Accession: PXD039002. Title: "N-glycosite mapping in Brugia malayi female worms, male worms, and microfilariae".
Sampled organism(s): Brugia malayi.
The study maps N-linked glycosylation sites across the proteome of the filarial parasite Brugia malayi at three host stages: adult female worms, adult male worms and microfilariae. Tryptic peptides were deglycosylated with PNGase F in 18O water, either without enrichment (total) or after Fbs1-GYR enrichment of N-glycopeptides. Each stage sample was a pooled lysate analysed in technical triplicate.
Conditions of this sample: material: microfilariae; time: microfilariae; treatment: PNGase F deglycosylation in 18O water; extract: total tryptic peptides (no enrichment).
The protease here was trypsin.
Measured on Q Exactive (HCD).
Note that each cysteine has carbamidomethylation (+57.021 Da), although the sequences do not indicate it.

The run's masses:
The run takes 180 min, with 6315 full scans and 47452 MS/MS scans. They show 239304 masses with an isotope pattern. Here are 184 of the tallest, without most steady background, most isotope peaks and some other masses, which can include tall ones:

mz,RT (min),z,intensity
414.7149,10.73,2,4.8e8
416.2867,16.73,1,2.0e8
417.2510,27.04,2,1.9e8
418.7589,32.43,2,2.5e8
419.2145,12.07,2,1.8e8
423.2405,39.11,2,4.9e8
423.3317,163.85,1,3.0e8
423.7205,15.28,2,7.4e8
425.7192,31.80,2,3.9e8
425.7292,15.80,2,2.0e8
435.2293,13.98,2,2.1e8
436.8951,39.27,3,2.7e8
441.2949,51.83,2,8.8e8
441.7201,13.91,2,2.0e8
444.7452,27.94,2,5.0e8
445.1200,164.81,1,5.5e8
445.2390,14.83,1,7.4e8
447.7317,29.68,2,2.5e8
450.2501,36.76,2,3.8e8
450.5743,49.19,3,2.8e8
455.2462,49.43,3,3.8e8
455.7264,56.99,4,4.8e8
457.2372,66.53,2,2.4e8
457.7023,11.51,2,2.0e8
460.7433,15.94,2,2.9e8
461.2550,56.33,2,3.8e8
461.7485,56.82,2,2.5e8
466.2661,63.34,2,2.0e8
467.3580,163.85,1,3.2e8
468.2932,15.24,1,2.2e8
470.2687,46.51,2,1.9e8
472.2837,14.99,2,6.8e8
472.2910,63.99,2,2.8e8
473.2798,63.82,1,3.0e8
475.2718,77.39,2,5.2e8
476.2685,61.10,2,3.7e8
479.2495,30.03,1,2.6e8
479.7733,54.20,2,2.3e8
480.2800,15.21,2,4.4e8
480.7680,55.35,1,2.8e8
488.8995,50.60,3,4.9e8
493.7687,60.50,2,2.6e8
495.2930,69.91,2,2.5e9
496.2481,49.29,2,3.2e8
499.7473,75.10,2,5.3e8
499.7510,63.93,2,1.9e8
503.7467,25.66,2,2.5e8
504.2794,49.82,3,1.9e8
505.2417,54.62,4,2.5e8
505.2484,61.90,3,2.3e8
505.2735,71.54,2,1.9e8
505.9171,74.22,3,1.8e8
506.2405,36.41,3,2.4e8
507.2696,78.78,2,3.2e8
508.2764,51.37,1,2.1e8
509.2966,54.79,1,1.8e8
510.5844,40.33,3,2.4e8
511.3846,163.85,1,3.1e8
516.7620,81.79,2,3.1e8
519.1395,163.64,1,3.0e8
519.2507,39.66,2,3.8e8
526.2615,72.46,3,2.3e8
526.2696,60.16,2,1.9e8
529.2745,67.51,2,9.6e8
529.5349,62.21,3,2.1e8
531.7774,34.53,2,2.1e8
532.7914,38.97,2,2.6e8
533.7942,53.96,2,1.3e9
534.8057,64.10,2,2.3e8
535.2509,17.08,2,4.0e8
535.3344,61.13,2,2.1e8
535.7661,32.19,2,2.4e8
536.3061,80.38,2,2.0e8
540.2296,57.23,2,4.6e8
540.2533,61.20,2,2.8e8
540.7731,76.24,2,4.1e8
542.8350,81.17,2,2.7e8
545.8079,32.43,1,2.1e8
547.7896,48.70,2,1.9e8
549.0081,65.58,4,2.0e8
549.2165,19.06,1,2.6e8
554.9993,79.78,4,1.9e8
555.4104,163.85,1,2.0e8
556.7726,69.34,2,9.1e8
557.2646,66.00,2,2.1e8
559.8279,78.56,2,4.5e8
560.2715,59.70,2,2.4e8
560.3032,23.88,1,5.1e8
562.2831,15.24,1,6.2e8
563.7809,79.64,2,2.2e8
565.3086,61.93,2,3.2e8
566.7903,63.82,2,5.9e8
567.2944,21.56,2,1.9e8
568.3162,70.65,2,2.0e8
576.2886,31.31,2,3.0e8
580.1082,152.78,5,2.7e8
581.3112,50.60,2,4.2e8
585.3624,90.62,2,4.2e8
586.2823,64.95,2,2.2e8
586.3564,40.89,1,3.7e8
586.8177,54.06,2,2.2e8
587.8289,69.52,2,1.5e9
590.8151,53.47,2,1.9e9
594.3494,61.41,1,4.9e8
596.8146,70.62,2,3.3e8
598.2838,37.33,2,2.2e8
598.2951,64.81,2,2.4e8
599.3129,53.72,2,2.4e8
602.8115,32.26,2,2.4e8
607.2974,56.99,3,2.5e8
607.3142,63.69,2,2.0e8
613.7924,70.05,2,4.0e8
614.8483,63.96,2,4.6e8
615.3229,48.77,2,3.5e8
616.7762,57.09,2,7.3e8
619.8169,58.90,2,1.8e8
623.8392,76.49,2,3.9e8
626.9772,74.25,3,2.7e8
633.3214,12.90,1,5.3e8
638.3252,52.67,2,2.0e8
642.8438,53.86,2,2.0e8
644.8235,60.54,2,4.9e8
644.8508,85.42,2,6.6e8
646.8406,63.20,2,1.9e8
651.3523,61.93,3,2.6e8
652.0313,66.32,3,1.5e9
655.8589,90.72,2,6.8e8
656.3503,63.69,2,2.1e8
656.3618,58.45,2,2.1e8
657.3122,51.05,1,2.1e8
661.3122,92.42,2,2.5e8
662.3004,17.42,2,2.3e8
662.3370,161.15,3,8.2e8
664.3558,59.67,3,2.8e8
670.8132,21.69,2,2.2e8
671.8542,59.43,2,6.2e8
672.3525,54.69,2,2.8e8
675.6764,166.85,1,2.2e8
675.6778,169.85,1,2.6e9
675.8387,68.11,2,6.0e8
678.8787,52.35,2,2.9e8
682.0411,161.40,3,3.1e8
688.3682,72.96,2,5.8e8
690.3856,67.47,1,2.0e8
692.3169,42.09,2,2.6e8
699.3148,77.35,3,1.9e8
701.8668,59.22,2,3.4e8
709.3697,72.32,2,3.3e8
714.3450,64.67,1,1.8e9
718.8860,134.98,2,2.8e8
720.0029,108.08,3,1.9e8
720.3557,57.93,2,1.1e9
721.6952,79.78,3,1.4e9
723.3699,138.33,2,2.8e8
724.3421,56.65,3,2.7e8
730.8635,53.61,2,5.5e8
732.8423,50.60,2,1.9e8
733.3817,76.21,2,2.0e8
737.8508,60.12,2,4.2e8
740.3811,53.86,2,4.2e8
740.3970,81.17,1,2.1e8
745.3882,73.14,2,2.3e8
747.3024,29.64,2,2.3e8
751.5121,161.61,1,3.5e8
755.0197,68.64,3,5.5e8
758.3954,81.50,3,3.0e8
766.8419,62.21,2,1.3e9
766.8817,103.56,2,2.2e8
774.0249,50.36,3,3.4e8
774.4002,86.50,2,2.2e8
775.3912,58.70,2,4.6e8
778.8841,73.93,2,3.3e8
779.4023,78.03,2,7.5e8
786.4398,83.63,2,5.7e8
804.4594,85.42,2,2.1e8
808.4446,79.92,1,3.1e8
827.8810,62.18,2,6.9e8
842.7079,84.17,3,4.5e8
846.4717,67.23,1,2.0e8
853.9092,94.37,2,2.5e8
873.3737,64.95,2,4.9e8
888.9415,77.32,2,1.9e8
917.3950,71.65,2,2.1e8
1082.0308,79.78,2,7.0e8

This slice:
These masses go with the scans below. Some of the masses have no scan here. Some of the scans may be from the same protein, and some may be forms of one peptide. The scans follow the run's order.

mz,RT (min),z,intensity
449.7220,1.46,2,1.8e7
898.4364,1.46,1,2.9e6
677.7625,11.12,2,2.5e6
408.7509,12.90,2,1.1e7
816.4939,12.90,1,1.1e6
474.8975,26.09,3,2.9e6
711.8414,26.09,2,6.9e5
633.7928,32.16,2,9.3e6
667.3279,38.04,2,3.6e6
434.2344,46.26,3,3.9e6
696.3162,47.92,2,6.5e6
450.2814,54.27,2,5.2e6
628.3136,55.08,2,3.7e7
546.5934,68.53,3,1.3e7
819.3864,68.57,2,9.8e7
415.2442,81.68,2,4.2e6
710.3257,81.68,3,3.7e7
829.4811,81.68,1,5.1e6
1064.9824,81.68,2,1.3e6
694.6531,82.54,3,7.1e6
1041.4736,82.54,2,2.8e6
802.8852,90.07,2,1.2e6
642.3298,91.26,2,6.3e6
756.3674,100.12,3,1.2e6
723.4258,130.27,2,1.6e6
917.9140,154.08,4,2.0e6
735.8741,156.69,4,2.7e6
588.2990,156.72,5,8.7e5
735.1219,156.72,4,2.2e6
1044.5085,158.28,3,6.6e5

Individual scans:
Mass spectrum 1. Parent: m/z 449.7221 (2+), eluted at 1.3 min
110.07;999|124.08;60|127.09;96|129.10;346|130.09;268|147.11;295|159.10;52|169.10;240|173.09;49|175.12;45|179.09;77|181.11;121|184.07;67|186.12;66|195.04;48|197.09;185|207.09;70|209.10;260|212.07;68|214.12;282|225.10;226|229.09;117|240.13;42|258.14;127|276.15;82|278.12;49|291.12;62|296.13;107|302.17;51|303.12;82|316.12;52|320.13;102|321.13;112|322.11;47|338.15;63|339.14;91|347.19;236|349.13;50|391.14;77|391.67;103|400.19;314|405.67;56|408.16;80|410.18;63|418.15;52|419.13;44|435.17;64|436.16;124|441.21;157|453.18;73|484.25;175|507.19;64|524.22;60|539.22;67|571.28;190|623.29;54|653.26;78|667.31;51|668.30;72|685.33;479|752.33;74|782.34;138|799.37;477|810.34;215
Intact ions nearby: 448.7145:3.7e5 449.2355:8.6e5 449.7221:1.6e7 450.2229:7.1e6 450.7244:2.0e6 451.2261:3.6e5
Shortlist:
#1 VNNSHAEK: almost certain
Source protein: Macrophage migration inhibitory factor homolog (Bm1_28435, P91850)
Ion assignments:
Imm-H	110.07
y1-H2O	129.10
y1-NH3	130.09
y1	147.11
internal HA-CO	181.11
a2	186.12
b2-NH3	197.09
internal SH-H2O	207.09
internal HA	209.10
b2	214.12
internal SH	225.10
internal NN	229.09
y2-H2O	258.14
y2	276.15
internal SHA-H2O	278.12
internal SHA	296.13
internal NNS	316.12
internal HAE-H2O	320.13
internal NSH-H2O	321.13
internal HAE	338.15
internal NSH	339.14
y3	347.19
y7-NH3++	391.67
y7++	400.19
internal NSHA	410.18
prec-NH3++	441.21
internal NNSH	453.18
y4	484.25
y5	571.28
b6	623.29
y6-H2O	667.31
y6-NH3	668.30
y6	685.33
b7	752.33
y7-NH3	782.34
y7	799.37

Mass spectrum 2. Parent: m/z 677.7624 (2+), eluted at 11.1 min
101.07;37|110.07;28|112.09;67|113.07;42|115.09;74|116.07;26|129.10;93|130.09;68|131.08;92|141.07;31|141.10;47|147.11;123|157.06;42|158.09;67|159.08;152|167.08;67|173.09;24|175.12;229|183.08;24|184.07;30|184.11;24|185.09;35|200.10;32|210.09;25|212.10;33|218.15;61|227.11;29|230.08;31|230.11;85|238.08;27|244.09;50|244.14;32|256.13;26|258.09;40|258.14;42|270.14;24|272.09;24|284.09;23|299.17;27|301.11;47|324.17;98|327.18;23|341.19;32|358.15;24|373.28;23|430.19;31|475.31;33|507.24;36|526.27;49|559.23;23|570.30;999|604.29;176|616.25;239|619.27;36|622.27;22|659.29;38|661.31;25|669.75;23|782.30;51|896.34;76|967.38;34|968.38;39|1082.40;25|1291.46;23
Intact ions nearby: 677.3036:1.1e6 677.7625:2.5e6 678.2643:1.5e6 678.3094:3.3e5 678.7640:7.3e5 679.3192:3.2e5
Shortlist:
#1 SANDANCDSSDAK: almost certain
Source protein: Protein quiver (Bm2228, A0A4E9F650)
Ion assignments:
y1-H2O	129.10
y1-NH3	130.09
a2	131.08
b2-H2O	141.07
y1	147.11
b2	159.08
y2	218.15
y5	507.24
y6	622.27
y7	782.30
y8	896.34
y9	967.38
y9 isotope	968.38
y10	1082.40

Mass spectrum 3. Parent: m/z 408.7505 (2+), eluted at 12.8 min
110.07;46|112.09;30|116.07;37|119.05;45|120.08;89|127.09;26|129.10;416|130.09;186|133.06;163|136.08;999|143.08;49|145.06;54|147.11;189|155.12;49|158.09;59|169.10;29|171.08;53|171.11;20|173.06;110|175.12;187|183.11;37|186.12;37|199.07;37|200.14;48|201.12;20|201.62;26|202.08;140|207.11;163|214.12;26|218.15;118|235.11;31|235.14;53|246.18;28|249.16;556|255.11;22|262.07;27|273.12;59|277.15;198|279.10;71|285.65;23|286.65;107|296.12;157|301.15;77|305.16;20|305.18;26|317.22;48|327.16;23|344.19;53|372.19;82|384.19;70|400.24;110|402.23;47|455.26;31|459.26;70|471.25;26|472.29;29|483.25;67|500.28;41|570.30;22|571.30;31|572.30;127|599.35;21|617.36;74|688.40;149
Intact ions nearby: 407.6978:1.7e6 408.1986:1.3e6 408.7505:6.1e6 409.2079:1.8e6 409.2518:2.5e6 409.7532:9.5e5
Shortlist:
#1 KASNVVAK: almost certain
Source protein: Macrophage migration inhibitory factor homolog (Bm1_28435, P91850)
Ion assignments:
y1-H2O	129.10
y1-NH3	130.09
y1	147.11
b2-NH3	183.11
b2	200.14
y2-NH3	201.12
y2	218.15
y3	317.22
b4-NH3	384.19
prec-NH3++	400.24
a5	472.29
b5-NH3	483.25
b5	500.28
b6	599.35
y6	617.36
y7	688.40

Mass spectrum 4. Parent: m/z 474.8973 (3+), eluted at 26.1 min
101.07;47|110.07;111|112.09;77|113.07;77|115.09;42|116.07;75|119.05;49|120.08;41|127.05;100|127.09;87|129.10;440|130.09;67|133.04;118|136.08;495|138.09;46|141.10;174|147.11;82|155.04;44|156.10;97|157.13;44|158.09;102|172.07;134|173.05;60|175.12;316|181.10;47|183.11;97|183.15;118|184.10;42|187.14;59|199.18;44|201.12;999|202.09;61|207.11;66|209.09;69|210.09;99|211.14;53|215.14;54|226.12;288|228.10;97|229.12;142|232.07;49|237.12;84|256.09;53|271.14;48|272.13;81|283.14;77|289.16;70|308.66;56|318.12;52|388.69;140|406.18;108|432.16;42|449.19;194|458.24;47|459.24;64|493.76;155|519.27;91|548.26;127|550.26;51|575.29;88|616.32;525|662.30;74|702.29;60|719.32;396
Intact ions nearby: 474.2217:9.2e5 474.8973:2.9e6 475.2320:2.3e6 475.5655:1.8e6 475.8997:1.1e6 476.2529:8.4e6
Shortlist:
#1 DGTYAGNKPIACR: almost certain
Source protein: Protein quiver (Bm2228, A0A4E9F650)
Ion assignments:
Imm-R-NH3	112.09
Imm-C(cam)	133.04
Imm-Y	136.08
b2-H2O	155.04
y1-NH3	158.09
b2	173.05
y1	175.12
b3-H2O	256.09
y5++	308.66
y2-NH3	318.12
y3	406.18
y8++	458.24
y9++	493.76
y4	519.27
y10++	575.29
y5	616.32
Further peaks fit a co-eluting peptide: DLGNVCNR, charge 2, m/z 474.22; its peaks: b2 229.12, y2 289.16, y3 449.19, y4 548.26, y5 662.30, y6 719.32

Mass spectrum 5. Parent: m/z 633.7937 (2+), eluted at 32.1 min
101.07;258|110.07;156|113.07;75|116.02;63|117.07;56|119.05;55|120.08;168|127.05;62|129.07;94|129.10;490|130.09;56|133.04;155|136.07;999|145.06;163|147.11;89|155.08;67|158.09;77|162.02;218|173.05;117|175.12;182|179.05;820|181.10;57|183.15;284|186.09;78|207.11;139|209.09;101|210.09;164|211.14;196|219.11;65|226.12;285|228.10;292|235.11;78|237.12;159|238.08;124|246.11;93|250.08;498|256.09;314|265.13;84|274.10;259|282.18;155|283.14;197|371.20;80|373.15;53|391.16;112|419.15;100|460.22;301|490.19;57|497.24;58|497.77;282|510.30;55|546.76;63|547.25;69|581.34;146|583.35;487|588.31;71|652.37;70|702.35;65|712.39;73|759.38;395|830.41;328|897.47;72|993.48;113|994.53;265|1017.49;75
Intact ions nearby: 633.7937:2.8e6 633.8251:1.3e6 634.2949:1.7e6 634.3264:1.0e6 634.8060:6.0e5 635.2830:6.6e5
Against scan 4, this peptide measures about 156.10 Da lighter. Recurring here: scan 4's b2. Shifted by that mass, divided by the ion's charge: that scan's y3 to 250.08 (y2 here), y5 to 460.22 (y4 here), y10++ to 497.24 (y9++ here).
Shortlist:
#1 DGTYAGNKPIAC: almost certain
Source protein: Protein quiver (Bm2228, A0A4E9F650)
Ion assignments:
internal AG-CO	101.07
internal AG	129.07
Imm-C(cam)	133.04
Imm-Y	136.07
a2	145.06
b2	173.05
y1	179.05
internal PI-CO	183.15
internal YA-CO	207.11
internal PI	211.14
internal YA	235.11
a3	246.11
y2	250.08
b3-H2O	256.09
b3	274.10
internal PIA	282.18
internal AGNK	371.20
b4-H2O	419.15
y4	460.22
b5-H2O	490.19
y9++	497.24
y5	588.31
y6	702.35
y7	759.38
y8	830.41
y9	993.48
b10	1017.49

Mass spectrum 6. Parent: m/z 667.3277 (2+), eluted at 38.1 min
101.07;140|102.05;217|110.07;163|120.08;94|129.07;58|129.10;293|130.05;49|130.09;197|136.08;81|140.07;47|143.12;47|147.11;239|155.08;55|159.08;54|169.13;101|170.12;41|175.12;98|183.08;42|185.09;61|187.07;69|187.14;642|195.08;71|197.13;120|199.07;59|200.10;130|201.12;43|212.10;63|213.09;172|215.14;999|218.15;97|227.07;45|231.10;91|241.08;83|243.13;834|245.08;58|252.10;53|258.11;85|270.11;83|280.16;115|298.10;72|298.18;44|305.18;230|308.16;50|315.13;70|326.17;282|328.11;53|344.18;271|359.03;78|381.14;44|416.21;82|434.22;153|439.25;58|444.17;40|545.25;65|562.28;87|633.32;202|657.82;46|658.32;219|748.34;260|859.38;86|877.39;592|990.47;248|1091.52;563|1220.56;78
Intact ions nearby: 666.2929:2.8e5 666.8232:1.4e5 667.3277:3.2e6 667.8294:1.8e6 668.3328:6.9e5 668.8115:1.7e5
Shortlist:
#1 IETIEDAQESAK: almost certain
Source protein: Ribokinase (Bm18203, A0A5S6PFE9)
Ion assignments:
Imm-Q	101.07
Imm-E	102.05
y1-H2O	129.10
y1-NH3	130.09
y1	147.11
internal SA	159.08
internal DA	187.07
internal AQ	200.10
y2-NH3	201.12
internal ET-H2O	213.09
a2	215.14
y2	218.15
internal ED-H2O	227.07
internal ET	231.10
b2	243.13
internal ED	245.08
internal QE	258.11
y3	305.18
y6-H2O++	308.16
internal DAQ	315.13
b3-H2O	326.17
b3	344.18
y4-H2O	416.21
y4	434.22
b4-H2O	439.25
internal EDAQ	444.17
y5-NH3	545.25
y5	562.28
y6	633.32
prec-H2O++	658.32
y7	748.34
y8-H2O	859.38
y8	877.39
y9	990.47
y10	1091.52
y11	1220.56

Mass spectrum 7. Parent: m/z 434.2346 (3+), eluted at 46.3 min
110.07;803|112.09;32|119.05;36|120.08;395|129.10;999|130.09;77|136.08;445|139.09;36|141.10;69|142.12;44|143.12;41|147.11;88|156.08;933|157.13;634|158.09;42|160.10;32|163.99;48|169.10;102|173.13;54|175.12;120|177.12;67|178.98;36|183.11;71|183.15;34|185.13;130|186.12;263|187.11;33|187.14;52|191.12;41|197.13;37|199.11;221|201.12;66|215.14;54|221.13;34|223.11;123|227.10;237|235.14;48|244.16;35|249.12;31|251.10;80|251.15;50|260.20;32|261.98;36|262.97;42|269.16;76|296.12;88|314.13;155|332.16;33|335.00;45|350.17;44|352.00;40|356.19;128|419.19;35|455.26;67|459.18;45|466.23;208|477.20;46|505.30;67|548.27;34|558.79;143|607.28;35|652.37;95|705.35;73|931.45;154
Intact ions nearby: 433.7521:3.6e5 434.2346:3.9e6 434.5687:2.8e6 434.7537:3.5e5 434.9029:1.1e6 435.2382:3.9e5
Shortlist:
#1 ALGKPESYVSIH: almost certain
Source protein: Macrophage migration inhibitory factor homolog (Bm1_28435, P91850)
Ion assignments:
Imm-H	110.07
Imm-Y	136.08
y1	156.08
a2	157.13
internal VS-H2O	169.10
internal SI-CO	173.13
internal SI-H2O	183.11
b2	185.13
internal GK	186.12
internal VS	187.11
internal PE-CO	199.11
internal SI	201.12
internal SY-CO	223.11
internal PE	227.10
internal SY	251.10
y2-H2O	251.15
y2	269.16
internal PES-H2O	296.12
internal PES	314.13
internal SYV-H2O	332.16
internal SYV	350.17
y3	356.19
y4	455.26
y8++	466.23
internal PESY	477.20
y10++	558.79
y6	705.35
y8	931.45

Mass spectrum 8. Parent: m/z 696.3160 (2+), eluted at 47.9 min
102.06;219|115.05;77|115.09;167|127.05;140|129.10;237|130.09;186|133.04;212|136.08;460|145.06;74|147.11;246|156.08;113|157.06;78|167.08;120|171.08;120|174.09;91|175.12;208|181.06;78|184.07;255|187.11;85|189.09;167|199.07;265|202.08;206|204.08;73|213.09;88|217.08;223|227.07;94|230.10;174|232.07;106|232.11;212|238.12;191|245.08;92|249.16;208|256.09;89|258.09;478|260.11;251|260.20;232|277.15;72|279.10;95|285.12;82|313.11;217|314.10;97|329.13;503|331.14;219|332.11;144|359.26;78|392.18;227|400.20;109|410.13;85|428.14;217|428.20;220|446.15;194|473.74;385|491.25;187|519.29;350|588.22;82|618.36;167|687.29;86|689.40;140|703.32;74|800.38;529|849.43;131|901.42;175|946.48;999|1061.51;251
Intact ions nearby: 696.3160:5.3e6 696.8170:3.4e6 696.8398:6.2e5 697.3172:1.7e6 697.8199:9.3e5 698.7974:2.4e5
Shortlist:
#1 GGSEDPCAVCVLK: almost certain
Source protein: Macrophage migration inhibitory factor homolog (Bm1_28435, P91850)
Ion assignments:
Imm-E	102.06
b2	115.05
y1-H2O	129.10
y1-NH3	130.09
Imm-C(cam)	133.04
y1	147.11
a3	174.09
b3-H2O	184.07
b3	202.08
y2	260.20
b4-H2O	313.11
internal SED-H2O	314.10
internal PCA	329.13
internal CAV	331.14
internal SED	332.11
y3	359.26
b5-H2O	428.14
internal PCAV	428.20
b5	446.15
y8++	473.74
y4	519.29
internal PCAVC	588.22
y5	618.36
internal PCAVCV	687.29
y6	689.40
y7	849.43
y8	946.48
y9	1061.51

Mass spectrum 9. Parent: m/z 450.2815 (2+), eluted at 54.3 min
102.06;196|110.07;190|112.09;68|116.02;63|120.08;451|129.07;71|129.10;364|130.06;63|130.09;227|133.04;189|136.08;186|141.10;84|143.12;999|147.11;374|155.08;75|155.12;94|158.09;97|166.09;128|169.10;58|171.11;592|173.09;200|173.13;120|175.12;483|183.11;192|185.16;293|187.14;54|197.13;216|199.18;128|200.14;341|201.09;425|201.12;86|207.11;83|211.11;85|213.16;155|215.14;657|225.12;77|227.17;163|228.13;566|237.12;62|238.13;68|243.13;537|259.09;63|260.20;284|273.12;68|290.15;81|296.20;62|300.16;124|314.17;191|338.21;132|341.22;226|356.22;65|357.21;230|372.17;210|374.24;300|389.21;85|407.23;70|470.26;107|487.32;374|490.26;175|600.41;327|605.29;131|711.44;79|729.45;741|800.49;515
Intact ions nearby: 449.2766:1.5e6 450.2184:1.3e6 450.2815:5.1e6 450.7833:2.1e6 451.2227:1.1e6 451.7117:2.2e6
Shortlist:
#1 VAEILNIK: almost certain
Source protein: Translin (Bm9296, A0A4E9EWK2)
Ion assignments:
Imm-E	102.06
y1-H2O	129.10
y1-NH3	130.09
a2	143.12
y1	147.11
b2	171.11
y2	260.20
b3	300.16
internal AEI	314.17
internal EIL-H2O	338.21
internal ILN	341.22
internal EIL	356.22
y3-NH3	357.21
y3	374.24
internal EILN	470.26
y4	487.32
y5	600.41
y6-H2O	711.44
y6	729.45
y7	800.49

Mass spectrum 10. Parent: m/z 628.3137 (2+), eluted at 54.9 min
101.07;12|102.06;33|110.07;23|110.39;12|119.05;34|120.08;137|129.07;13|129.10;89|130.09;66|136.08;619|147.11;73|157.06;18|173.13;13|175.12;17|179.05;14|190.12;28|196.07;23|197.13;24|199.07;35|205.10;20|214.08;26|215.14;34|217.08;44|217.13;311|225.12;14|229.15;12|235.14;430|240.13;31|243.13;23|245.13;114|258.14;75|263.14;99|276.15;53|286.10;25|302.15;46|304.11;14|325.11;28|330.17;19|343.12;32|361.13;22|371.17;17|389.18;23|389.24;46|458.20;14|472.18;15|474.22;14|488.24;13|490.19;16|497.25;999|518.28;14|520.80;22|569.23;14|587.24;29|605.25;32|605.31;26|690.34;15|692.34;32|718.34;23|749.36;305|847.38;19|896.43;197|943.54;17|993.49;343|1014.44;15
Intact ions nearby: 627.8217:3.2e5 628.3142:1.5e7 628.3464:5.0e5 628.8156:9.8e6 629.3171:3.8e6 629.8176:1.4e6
Shortlist:
#1 YVPFGSSEIEK: almost certain
Source protein: Thioredoxin (trx, Q8T4L1)
Ion assignments:
Imm-E	102.06
Imm-F	120.08
y1-H2O	129.10
y1-NH3	130.09
Imm-Y	136.08
y1	147.11
internal VP	197.13
internal SE-H2O	199.07
internal FG	205.10
internal EI-CO	215.14
internal SE	217.08
internal EI-H2O	225.12
a2	235.14
internal EI	243.13
b2-H2O	245.13
y2-H2O	258.14
b2	263.14
y2	276.15
internal SSE-H2O	286.10
internal PFG	302.15
internal SSE	304.11
internal SEI	330.17
internal GSSE	361.13
internal PFGS	389.18
y3	389.24
y9-H2O++	488.24
y9++	497.25
y4	518.28
internal PFGSSE	605.25
y5	605.31
y6	692.34
y7	749.36
y8	896.43
y9	993.49

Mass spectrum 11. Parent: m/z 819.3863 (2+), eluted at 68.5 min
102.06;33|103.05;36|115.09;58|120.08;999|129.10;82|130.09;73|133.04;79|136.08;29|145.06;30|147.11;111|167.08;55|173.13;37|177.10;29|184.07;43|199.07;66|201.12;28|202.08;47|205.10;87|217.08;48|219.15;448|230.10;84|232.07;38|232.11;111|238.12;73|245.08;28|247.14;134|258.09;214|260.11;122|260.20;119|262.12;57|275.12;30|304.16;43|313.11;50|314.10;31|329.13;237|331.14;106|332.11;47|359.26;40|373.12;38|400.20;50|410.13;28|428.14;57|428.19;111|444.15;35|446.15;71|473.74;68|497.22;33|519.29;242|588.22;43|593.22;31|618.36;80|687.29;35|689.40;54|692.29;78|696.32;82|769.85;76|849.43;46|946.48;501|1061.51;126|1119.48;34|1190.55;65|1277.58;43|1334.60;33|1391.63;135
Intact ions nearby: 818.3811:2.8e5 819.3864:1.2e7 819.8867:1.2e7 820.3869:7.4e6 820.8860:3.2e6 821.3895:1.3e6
Compared with scan 8, the neutral mass is about 246.14 Da heavier. Recurring here: scan 8's y3, y4, y5, y6, y7, y8, y8++ and y9. Shifted by that mass: scan 8's b5 to 692.29 (b7 here).
Shortlist:
#1 VFGGSEDPCAVCVLK: almost certain
Source protein: Macrophage migration inhibitory factor homolog (Bm1_28435, P91850)
Ion assignments:
Imm-E	102.06
Imm-F	120.08
y1-H2O	129.10
y1-NH3	130.09
Imm-C(cam)	133.04
internal GS	145.06
y1	147.11
internal FG-CO	177.10
internal GGS-H2O	184.07
internal SE-H2O	199.07
internal GGS	202.08
internal FG	205.10
internal SE	217.08
a2	219.15
internal PC-CO	230.10
internal CA	232.07
internal VC-CO	232.11
internal ED	245.08
b2	247.14
internal PC	258.09
internal VC	260.11
y2	260.20
internal FGG	262.12
b3	304.16
internal SED-H2O	314.10
internal PCA	329.13
internal CAV	331.14
internal SED	332.11
y3	359.26
internal DPC	373.12
internal PCAV	428.19
internal DPCA	444.15
y8++	473.74
y4	519.29
internal PCAVC	588.22
y5	618.36
internal PCAVCV	687.29
y6	689.40
b7	692.29
y13++	696.32
y14++	769.85
y7	849.43
y8	946.48
y9	1061.51
b11	1119.48
y10	1190.55
y11	1277.58
y12	1334.60
y13	1391.63

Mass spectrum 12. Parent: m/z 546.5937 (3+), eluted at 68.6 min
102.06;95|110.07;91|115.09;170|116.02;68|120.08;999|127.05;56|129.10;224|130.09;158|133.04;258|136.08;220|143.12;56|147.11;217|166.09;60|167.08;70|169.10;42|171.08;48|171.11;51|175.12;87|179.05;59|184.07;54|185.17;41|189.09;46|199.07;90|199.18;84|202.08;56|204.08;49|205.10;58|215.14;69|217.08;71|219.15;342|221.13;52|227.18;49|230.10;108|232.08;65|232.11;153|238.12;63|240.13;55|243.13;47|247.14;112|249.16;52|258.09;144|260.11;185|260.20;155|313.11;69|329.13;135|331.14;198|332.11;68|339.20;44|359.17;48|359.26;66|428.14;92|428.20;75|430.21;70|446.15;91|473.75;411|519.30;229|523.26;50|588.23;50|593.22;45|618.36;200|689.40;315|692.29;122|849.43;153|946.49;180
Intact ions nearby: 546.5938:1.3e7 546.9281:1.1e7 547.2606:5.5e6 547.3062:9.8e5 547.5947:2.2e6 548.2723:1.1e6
The same neutral mass as scan 11, at another charge and at about the same time. Shared peaks include that scan's y2, y3, y4, y5, y6, y7, y8 and y8++.
Shortlist:
#1 VFGGSEDPCAVCVLK: almost certain
Source protein: Macrophage migration inhibitory factor homolog (Bm1_28435, P91850)
Ion assignments:
Imm-E	102.06
Imm-F	120.08
y1-H2O	129.10
y1-NH3	130.09
Imm-C(cam)	133.04
internal AV-CO	143.12
y1	147.11
internal AV	171.11
internal GGS-H2O	184.07
internal SE-CO	189.09
internal SE-H2O	199.07
internal GGS	202.08
internal CA-CO	204.08
internal FG	205.10
internal SE	217.08
a2	219.15
internal PC-CO	230.10
internal CA	232.08
internal VC-CO	232.11
b2	247.14
internal PC	258.09
internal VC	260.11
y2	260.20
internal PCA	329.13
internal CAV	331.14
internal SED	332.11
internal VCV	359.17
y3	359.26
internal PCAV	428.20
b5-H2O	430.21
y8++	473.75
y4	519.30
internal PCAVC	588.23
y5	618.36
y6	689.40
b7	692.29
y7	849.43
y8	946.49

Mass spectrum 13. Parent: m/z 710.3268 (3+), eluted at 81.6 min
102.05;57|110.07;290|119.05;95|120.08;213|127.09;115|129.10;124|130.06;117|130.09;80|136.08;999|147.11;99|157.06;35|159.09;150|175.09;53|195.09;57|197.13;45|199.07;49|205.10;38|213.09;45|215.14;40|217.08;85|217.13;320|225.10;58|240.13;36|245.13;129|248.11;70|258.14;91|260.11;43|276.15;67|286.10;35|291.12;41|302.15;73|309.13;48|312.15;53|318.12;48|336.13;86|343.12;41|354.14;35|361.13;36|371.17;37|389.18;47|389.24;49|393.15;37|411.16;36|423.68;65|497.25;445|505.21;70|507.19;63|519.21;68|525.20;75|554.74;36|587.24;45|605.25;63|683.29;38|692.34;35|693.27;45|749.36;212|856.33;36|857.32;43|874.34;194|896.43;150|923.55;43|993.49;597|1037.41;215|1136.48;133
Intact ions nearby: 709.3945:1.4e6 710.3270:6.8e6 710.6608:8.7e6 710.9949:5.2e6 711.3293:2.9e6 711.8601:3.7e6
Against scan 10, the neutral mass is about 873.35 Da heavier. The peaks in common include that scan's y1, y2, y3, y6, y7, y8, y9 and y9++. Moved by the same mass: that scan's b2 to 1136.48 (b9 here).
Shortlist:
#1 ESHGNWYYVPFGSSEIEK: almost certain
Source protein: Thioredoxin (trx, Q8T4L1)
Ion assignments:
a1	102.05
Imm-H	110.07
Imm-F	120.08
y1-H2O	129.10
y1-NH3	130.09
Imm-Y	136.08
y1	147.11
Imm-W	159.09
internal HG	195.09
internal VP	197.13
b2-H2O	199.07
internal FG	205.10
b2	217.08
internal PF-CO	217.13
internal SH	225.10
internal PF	245.13
y2-H2O	258.14
y2	276.15
internal PFG	302.15
internal HGN	309.13
b3-H2O	336.13
b3	354.14
internal GSSE	361.13
internal PFGS	389.18
y3	389.24
b4-H2O	393.15
b4	411.16
y9++	497.25
b5-H2O	507.19
b8++	519.21
b5	525.20
internal PFGSSE	605.25
y6	692.34
b6-H2O	693.27
y7	749.36
b7-H2O	856.33
b7-NH3	857.32
b7	874.34
y8	896.43
y9	993.49
b8	1037.41
b9	1136.48

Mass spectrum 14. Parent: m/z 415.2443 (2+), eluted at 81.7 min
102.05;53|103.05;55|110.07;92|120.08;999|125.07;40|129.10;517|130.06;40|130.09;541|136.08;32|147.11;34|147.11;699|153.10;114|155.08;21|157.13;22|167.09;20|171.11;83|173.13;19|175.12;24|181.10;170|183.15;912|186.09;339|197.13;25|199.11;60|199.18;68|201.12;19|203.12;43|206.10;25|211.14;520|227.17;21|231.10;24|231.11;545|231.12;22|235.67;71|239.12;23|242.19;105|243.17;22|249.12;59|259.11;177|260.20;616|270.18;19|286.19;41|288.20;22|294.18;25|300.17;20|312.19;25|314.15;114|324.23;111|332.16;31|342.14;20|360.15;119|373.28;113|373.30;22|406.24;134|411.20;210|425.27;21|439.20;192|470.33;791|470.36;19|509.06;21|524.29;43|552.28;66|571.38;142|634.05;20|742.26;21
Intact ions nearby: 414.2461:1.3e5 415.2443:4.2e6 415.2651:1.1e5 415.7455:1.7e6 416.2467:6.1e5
Shortlist:
#1 [Gln->pyro-Glu]-QFTPILK: almost certain
Source protein: Thioredoxin (trx, Q8T4L1)
Ion assignments:
Imm-F	120.08
y1-H2O	129.10
y1-NH3	130.09
y1	147.11
internal TP-CO	171.11
internal TP-H2O	181.10
internal PI-CO	183.15
internal TP	199.11
internal IL-CO	199.18
internal PI	211.14
internal IL	227.17
a2	231.11
y4++	235.67
y2-H2O	242.19
y2-NH3	243.17
internal FT	249.12
b2	259.11
y2	260.20
y5++	286.19
internal TPI-H2O	294.18
internal TPI	312.19
internal PIL	324.23
a3	332.16
b3-H2O	342.14
b3	360.15
y3	373.28
prec-H2O++	406.24
internal TPIL	425.27
b4-H2O	439.20
y4	470.33
b5-H2O	552.28
y5	571.38

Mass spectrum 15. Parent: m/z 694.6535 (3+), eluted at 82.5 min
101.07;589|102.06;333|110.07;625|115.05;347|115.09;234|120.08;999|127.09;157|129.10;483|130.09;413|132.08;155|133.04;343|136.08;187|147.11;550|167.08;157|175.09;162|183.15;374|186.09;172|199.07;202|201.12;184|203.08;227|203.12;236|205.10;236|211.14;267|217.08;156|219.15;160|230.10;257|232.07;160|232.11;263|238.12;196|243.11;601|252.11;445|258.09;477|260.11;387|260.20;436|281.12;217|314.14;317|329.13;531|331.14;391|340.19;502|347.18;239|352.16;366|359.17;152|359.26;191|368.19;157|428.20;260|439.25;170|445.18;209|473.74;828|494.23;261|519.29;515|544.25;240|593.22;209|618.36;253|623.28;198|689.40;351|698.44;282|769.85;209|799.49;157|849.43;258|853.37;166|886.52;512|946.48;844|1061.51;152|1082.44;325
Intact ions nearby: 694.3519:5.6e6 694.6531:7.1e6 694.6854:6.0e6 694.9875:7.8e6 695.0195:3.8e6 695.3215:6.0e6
Compared with scan 12, the neutral mass is about 444.18 Da heavier. The peaks in common include that scan's y2, y3, y4, y5, y6, y7, y8 and y8++.
Shortlist:
#1 GGQAMVFGGSEDPCAVCVLK: almost certain
Source protein: Macrophage migration inhibitory factor homolog (Bm1_28435, P91850)
Ion assignments:
Imm-Q	101.07
Imm-E	102.06
b2	115.05
Imm-F	120.08
y1-H2O	129.10
y1-NH3	130.09
Imm-C(cam)	133.04
y1	147.11
b3	243.11
y2	260.20
b4	314.14
internal PCA	329.13
internal QAM	331.14
internal VCV	359.17
y3	359.26
internal PCAV	428.20
b5	445.18
y8++	473.74
y4	519.29
b6	544.25
y5	618.36
y6	689.40
y14++	769.85
y7	849.43
y8	946.48
y9	1061.51

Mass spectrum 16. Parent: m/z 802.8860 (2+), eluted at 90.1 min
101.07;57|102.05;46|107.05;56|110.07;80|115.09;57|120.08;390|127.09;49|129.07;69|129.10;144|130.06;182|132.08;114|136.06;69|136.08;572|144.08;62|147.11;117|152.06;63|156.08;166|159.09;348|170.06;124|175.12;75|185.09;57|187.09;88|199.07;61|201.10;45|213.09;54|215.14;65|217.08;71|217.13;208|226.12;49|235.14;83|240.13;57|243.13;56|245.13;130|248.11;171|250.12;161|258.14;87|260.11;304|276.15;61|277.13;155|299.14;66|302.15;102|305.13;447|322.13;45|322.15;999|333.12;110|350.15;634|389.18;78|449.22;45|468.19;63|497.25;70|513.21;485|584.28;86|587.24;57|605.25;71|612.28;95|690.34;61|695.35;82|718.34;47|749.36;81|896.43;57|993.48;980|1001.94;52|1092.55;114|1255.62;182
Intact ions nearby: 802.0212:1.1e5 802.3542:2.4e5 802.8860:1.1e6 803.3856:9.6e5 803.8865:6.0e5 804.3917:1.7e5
Compared with scan 10, this peptide measures about 349.14 Da heavier. Shared peaks include scan 10's y1, y2, y7, y8, y9 and y9++. Shifted by that mass: that scan's b2 to 612.28 (b4 here).
Shortlist:
#1 WYYVPFGSSEIEK: almost certain
Source protein: Thioredoxin (trx, Q8T4L1)
Ion assignments:
Imm-E	102.05
Imm-F	120.08
y1-H2O	129.10
Imm-Y	136.08
y1	147.11
Imm-W	159.09
internal SE-H2O	199.07
internal EI-CO	215.14
internal SE	217.08
internal PF-CO	217.13
internal EI	243.13
internal PF	245.13
y2-H2O	258.14
y2	276.15
internal PFG	302.15
a2	322.15
b2	350.15
internal PFGS	389.18
y9++	497.25
b3	513.21
a4	584.28
internal PFGSSE	605.25
b4	612.28
y7	749.36
y8	896.43
y9	993.48
y10	1092.55
y11	1255.62

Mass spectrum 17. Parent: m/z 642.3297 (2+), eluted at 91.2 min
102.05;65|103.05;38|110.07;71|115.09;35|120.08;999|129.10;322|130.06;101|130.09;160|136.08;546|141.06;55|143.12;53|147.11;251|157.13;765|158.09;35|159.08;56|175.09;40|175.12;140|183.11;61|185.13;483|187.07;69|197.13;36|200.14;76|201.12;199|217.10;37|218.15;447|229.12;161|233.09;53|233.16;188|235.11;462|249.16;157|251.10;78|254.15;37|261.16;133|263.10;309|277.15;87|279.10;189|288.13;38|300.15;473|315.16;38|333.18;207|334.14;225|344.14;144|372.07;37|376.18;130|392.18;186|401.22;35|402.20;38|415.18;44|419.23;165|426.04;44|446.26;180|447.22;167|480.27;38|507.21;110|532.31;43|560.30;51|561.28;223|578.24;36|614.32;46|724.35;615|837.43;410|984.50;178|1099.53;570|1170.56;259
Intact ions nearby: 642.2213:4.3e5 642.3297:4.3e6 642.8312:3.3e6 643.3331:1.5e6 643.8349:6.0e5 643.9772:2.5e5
Shortlist:
#1 IADFLYDLDAK: almost certain
Source protein: Translin (Bm9296, A0A4E9EWK2)
Ion assignments:
Imm-F	120.08
y1-H2O	129.10
y1-NH3	130.09
Imm-Y	136.08
y1	147.11
a2	157.13
internal AD-CO	159.08
b2	185.13
internal AD	187.07
y2-H2O	200.14
y2-NH3	201.12
y2	218.15
internal DL	229.12
internal FL-CO	233.16
internal DF-CO	235.11
internal LY-CO	249.16
internal YD-CO	251.10
internal FL	261.16
internal DF	263.10
internal LY	277.15
internal YD	279.10
b3	300.15
y3-H2O	315.16
y3	333.18
internal ADF	334.14
internal DLD	344.14
internal DFL	376.18
internal LYD	392.18
internal DLDA	415.18
a4	419.23
y4	446.26
b4	447.22
internal YDLD	507.21
a5	532.31
b5	560.30
y5	561.28
y6	724.35
y7	837.43
y8	984.50
y9	1099.53
y10	1170.56

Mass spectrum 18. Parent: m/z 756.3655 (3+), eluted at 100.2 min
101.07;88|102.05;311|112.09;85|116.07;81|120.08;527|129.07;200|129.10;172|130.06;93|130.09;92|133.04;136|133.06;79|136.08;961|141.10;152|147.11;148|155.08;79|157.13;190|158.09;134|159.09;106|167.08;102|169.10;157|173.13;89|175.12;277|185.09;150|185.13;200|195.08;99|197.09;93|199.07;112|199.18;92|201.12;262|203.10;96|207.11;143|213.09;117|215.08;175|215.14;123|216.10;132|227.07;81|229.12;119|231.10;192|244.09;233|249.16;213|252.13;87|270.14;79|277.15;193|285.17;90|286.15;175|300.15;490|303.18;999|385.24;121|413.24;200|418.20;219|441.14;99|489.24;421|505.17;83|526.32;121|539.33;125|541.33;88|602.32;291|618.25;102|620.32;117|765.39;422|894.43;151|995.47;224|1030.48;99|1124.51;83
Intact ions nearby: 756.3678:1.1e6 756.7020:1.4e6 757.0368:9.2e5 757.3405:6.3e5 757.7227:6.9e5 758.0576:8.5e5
Shortlist:
#1 LADILCTNEIETEYLADQR: almost certain
Source protein: Ribokinase (Bm18203, A0A5S6PFE9)
Ion assignments:
Imm-Q	101.07
Imm-E	102.05
Imm-R-NH3	112.09
Imm-C(cam)	133.04
Imm-Y	136.08
a2	157.13
y1-NH3	158.09
y1	175.12
b2	185.13
internal DI-CO	201.12
internal ET-CO	203.10
internal ET-H2O	213.09
internal TN	216.10
internal DI	229.12
internal ET	231.10
internal NE	244.09
internal YL-CO	249.16
internal YL	277.15
y2-H2O	285.17
y2-NH3	286.15
b3	300.15
y2	303.18
a4	385.24
b4	413.24
y3	418.20
y4	489.24
internal CTNE	505.17
b5	526.32
y5	602.32
y6	765.39
y7	894.43
y8	995.47
b9	1030.48
y9	1124.51

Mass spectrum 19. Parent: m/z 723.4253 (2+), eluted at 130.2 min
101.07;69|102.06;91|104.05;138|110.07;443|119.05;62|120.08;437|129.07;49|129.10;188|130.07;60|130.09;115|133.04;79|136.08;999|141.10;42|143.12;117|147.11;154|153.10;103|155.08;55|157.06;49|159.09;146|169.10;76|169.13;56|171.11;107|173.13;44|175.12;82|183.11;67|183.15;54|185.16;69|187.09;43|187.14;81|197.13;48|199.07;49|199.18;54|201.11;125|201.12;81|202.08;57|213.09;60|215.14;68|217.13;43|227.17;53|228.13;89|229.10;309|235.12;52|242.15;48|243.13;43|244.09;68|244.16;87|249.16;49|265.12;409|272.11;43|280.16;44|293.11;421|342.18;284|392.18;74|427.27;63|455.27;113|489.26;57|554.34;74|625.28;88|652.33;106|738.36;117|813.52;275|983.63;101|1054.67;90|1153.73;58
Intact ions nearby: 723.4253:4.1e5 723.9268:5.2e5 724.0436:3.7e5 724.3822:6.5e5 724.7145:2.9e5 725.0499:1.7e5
Shortlist:
#1 YEVAGIPMLIVIK: highly likely
Source protein: Thioredoxin (trx, Q8T4L1)
Ion assignments:
Imm-E	102.06
Imm-M	104.05
y1-H2O	129.10
y1-NH3	130.09
Imm-Y	136.08
y1	147.11
internal VAG	228.13
internal AGI	242.15
a2	265.12
b2	293.11
internal IPM	342.18
b3	392.18
internal IPML	455.27
internal PMLIV	554.34
y7	813.52
y9	983.63
y10	1054.67
y11	1153.73

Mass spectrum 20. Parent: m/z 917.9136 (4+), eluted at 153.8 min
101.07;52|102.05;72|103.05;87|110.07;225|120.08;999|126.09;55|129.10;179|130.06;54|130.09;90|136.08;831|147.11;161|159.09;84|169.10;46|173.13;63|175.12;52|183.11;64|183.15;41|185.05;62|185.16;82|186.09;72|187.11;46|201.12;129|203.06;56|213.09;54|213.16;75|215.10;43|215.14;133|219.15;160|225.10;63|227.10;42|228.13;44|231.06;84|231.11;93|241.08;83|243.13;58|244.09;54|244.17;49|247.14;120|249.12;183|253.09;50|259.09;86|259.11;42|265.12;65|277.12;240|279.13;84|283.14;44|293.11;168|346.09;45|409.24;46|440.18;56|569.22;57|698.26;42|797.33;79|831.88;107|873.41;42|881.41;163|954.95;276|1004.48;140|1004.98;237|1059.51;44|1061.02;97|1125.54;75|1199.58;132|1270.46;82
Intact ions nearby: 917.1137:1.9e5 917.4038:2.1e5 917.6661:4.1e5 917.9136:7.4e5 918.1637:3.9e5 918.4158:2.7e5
Shortlist:
#1 EFYEEVDDDQFEIVFVSLDHSEEDLNNYVK via the M+2 peak: highly likely
Source protein: Thioredoxin (trx, Q8T4L1)
Ion assignments:
Imm-Q	101.07
a1	102.05
Imm-H	110.07
Imm-F	120.08
y1-H2O	129.10
y1-NH3	130.09
Imm-Y	136.08
y1	147.11
internal VS-H2O	169.10
internal SL-CO	173.13
internal SL-H2O	183.11
internal IV-CO	185.16
internal VS	187.11
internal SL	201.12
internal DD-CO	203.06
internal IV	213.16
internal VD	215.10
internal EI-CO	215.14
internal VF-CO	219.15
internal HS	225.10
internal LN	228.13
internal DD	231.06
internal EE-H2O	241.08
internal EI	243.13
internal DQ	244.09
internal VF	247.14
a2	249.12
internal DH	253.09
internal EE	259.09
b2-H2O	259.11
internal YE-CO	265.12
b2	277.12
internal YE	293.11
internal DDD	346.09
y3	409.24
b3	440.18
b4	569.22
b5	698.26
b6	797.33
y14++	831.88
y15++	881.41
y16++	954.95
y17++	1004.48
y17++ isotope	1004.98
y18++	1061.02
y19++	1125.54
b10	1270.46

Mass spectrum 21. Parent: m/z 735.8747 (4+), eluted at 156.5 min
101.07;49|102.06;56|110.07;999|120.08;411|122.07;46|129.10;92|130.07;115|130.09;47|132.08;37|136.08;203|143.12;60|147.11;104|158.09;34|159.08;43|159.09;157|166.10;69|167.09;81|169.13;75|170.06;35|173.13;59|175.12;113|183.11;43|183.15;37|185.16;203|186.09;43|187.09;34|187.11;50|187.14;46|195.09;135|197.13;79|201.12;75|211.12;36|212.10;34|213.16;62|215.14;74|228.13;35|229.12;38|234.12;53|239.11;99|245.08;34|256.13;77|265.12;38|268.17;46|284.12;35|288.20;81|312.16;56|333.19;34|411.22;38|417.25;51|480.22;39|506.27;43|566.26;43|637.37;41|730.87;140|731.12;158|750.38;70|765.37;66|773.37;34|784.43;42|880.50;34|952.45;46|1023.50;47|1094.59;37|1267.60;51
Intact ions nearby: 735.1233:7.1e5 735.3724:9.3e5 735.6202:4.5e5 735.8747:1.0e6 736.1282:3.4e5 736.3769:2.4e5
Shortlist:
#1 HTATIIFLHGLGDTGHGWSSVFADEIR via the M+3 peak: highly likely
Source protein: palmitoyl-protein hydrolase (Bma-ath-1, A0A1I9GCZ8)
Ion assignments:
Imm-E	102.06
Imm-H	110.07
Imm-F	120.08
y1-NH3	158.09
internal TG	159.08
Imm-W	159.09
internal HG-CO	167.09
y1	175.12
internal SV	187.11
internal TI-CO	187.14
internal HG	195.09
internal TI-H2O	197.13
a2	211.12
internal TI	215.14
internal GLG	228.13
b2	239.11
internal DE	245.08
y2	288.20
y3	417.25
b5-H2O	506.27
b6	637.37
prec-NH3++++	730.87
prec-NH3++++ isotope	731.12
y6	750.38
b7	784.43
y18++	952.45
y9	1023.50

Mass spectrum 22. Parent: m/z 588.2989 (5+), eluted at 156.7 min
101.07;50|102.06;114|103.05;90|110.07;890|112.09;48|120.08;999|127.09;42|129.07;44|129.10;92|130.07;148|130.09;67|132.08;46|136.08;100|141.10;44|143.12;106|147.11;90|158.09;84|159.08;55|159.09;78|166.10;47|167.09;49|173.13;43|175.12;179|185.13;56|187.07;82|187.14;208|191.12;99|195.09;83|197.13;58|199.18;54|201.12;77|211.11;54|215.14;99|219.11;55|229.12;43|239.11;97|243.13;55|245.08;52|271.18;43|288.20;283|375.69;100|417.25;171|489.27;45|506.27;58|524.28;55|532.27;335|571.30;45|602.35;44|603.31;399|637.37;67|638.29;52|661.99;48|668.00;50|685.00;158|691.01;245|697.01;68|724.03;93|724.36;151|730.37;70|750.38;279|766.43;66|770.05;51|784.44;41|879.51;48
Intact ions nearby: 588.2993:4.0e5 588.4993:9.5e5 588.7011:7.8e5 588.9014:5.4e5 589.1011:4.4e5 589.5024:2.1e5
Shortlist:
#1 HTATIIFLHGLGDTGHGWSSVFADEIR: highly likely
Source protein: palmitoyl-protein hydrolase (Bma-ath-1, A0A1I9GCZ8)
Ion assignments:
Imm-E	102.06
Imm-H	110.07
Imm-R-NH3	112.09
Imm-F	120.08
y1-NH3	158.09
internal TG	159.08
Imm-W	159.09
internal HG-CO	167.09
y1	175.12
internal AD	187.07
internal TI-CO	187.14
internal FA-CO	191.12
internal HG	195.09
internal TI-H2O	197.13
internal TI	215.14
internal FA	219.11
b2	239.11
internal EI	243.13
internal DE	245.08
y2-NH3	271.18
y2	288.20
y6++	375.69
y3	417.25
b5-H2O	506.27
b5	524.28
y4	532.27
y5	603.31
b6	637.37
b19+++	668.00
b20+++	697.01
y6	750.38
b7-H2O	766.43
b7	784.44
b8-H2O	879.51

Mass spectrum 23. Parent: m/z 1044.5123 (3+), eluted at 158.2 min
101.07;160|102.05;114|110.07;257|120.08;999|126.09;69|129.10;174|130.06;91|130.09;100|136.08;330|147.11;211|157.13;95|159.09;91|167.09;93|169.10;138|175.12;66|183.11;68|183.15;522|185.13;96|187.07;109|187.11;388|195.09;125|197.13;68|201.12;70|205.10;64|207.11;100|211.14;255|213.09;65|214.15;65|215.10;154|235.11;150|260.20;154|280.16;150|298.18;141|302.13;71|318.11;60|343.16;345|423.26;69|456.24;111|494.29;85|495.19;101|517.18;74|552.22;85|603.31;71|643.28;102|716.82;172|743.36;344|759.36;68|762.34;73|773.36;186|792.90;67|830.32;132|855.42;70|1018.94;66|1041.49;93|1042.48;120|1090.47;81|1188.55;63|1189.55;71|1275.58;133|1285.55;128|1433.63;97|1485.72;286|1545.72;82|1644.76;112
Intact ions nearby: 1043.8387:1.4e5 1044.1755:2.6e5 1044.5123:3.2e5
Shortlist:
#1 DVQIFMGHGGQDFLVPLSFGEMTEAYIK via the M+2 peak: almost certain
Source protein: palmitoyl-protein hydrolase (Bma-ath-1, A0A1I9GCZ8)
Ion assignments:
Imm-Q	101.07
Imm-E	102.05
Imm-H	110.07
Imm-F	120.08
y1-H2O	129.10
y1-NH3	130.09
Imm-Y	136.08
y1	147.11
internal GH-CO	167.09
internal LS-H2O	183.11
internal PL-CO	183.15
internal GE	187.07
a2	187.11
internal GH	195.09
internal VP	197.13
internal LS	201.12
internal FG	205.10
internal SF-CO	207.11
internal PL	211.14
b2	215.10
internal SF	235.11
y2	260.20
internal PLS-H2O	280.16
internal PLS	298.18
internal TEA	302.13
internal GEM	318.11
b3	343.16
y3	423.26
b4	456.24
y4	494.29
b5	603.31
b12++	643.28
b13++	716.82
y13++	743.36
b14++	773.36
y14++	792.90
y7	855.42
y9	1041.49
y9 isotope	1042.48
y10	1188.55
y11	1275.58
b12	1285.55
y13	1485.72
b14	1545.72
b15	1644.76

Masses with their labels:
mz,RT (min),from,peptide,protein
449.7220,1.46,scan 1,VNNSHAEK,Bm1_28435
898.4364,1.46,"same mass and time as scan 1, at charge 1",VNNSHAEK,Bm1_28435
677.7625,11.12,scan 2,SANDANCDSSDAK,Protein quiver (A0A4E9F650)
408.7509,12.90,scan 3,KASNVVAK,Bm1_28435
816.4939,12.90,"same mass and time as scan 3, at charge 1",KASNVVAK,Bm1_28435
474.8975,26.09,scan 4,DGTYAGNKPIACR,Protein quiver (A0A4E9F650)
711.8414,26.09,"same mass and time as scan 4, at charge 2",DGTYAGNKPIACR,Protein quiver (A0A4E9F650)
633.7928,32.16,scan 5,DGTYAGNKPIAC,Protein quiver (A0A4E9F650)
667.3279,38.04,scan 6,IETIEDAQESAK,Ribokinase (A0A5S6PFE9)
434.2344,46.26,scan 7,ALGKPESYVSIH,Bm1_28435
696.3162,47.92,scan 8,GGSEDPCAVCVLK,Bm1_28435
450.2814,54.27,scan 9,VAEILNIK,Translin (A0A4E9EWK2)
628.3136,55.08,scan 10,YVPFGSSEIEK,trx
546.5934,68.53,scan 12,VFGGSEDPCAVCVLK,Bm1_28435
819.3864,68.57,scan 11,VFGGSEDPCAVCVLK,Bm1_28435
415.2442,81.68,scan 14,[Gln->pyro-Glu]-QFTPILK,trx
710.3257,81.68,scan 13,ESHGNWYYVPFGSSEIEK,trx
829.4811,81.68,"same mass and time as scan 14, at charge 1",[Gln->pyro-Glu]-QFTPILK,trx
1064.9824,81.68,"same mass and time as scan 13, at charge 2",ESHGNWYYVPFGSSEIEK,trx
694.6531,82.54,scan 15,GGQAMVFGGSEDPCAVCVLK,Bm1_28435
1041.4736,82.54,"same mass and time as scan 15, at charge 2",GGQAMVFGGSEDPCAVCVLK,Bm1_28435
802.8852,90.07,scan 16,WYYVPFGSSEIEK,trx
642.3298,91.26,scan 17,IADFLYDLDAK,Translin (A0A4E9EWK2)
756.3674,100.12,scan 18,LADILCTNEIETEYLADQR,Ribokinase (A0A5S6PFE9)
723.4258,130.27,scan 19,YEVAGIPMLIVIK,trx
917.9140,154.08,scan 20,EFYEEVDDDQFEIVFVSLDHSEEDLNNYVK via the M+2 peak,trx
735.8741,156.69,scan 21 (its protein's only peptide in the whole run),HTATIIFLHGLGDTGHGWSSVFADEIR via the M+3 peak,Bma-ath-1 (rests on one peptide)
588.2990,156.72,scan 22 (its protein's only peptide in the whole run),HTATIIFLHGLGDTGHGWSSVFADEIR,Bma-ath-1 (rests on one peptide)
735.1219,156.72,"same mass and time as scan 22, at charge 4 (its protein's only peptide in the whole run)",HTATIIFLHGLGDTGHGWSSVFADEIR,Bma-ath-1 (rests on one peptide)
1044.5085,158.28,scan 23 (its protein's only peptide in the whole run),DVQIFMGHGGQDFLVPLSFGEMTEAYIK via the M+2 peak,Bma-ath-1 (rests on one peptide)

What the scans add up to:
- Scans 1, 3, 7, 8, 11, 12 and 15: 6 peptides of Macrophage migration inhibitory factor homolog (Bm1_28435, P91850). These scans cover residues 22-41, 44-63 and 72-79 of its 115 residues.
- Scans 2, 4 and 5: 3 peptides of Protein quiver (Bm2228, A0A4E9F650). These scans cover residues 40-52 and 66-78 of its 159 residues.
- Scans 6 and 18: 2 peptides of Ribokinase (Bm18203, A0A5S6PFE9). These scans cover residues 177-207 of its 307 residues.
- Scans 9 and 17: 2 peptides of Translin (Bm9296, A0A4E9EWK2). These scans cover residues 128-135 and 204-214 of its 262 residues.
- Scans 10, 13, 14, 16, 19 and 20: 6 peptides of Thioredoxin (trx, Q8T4L1). These scans cover residues 44-98 and 103-115 of its 192 residues.
- Scans 21, 22 and 23: 2 peptides of palmitoyl-protein hydrolase (Bma-ath-1, A0A1I9GCZ8). These scans cover residues 89-115 and 231-258 of its 295 residues.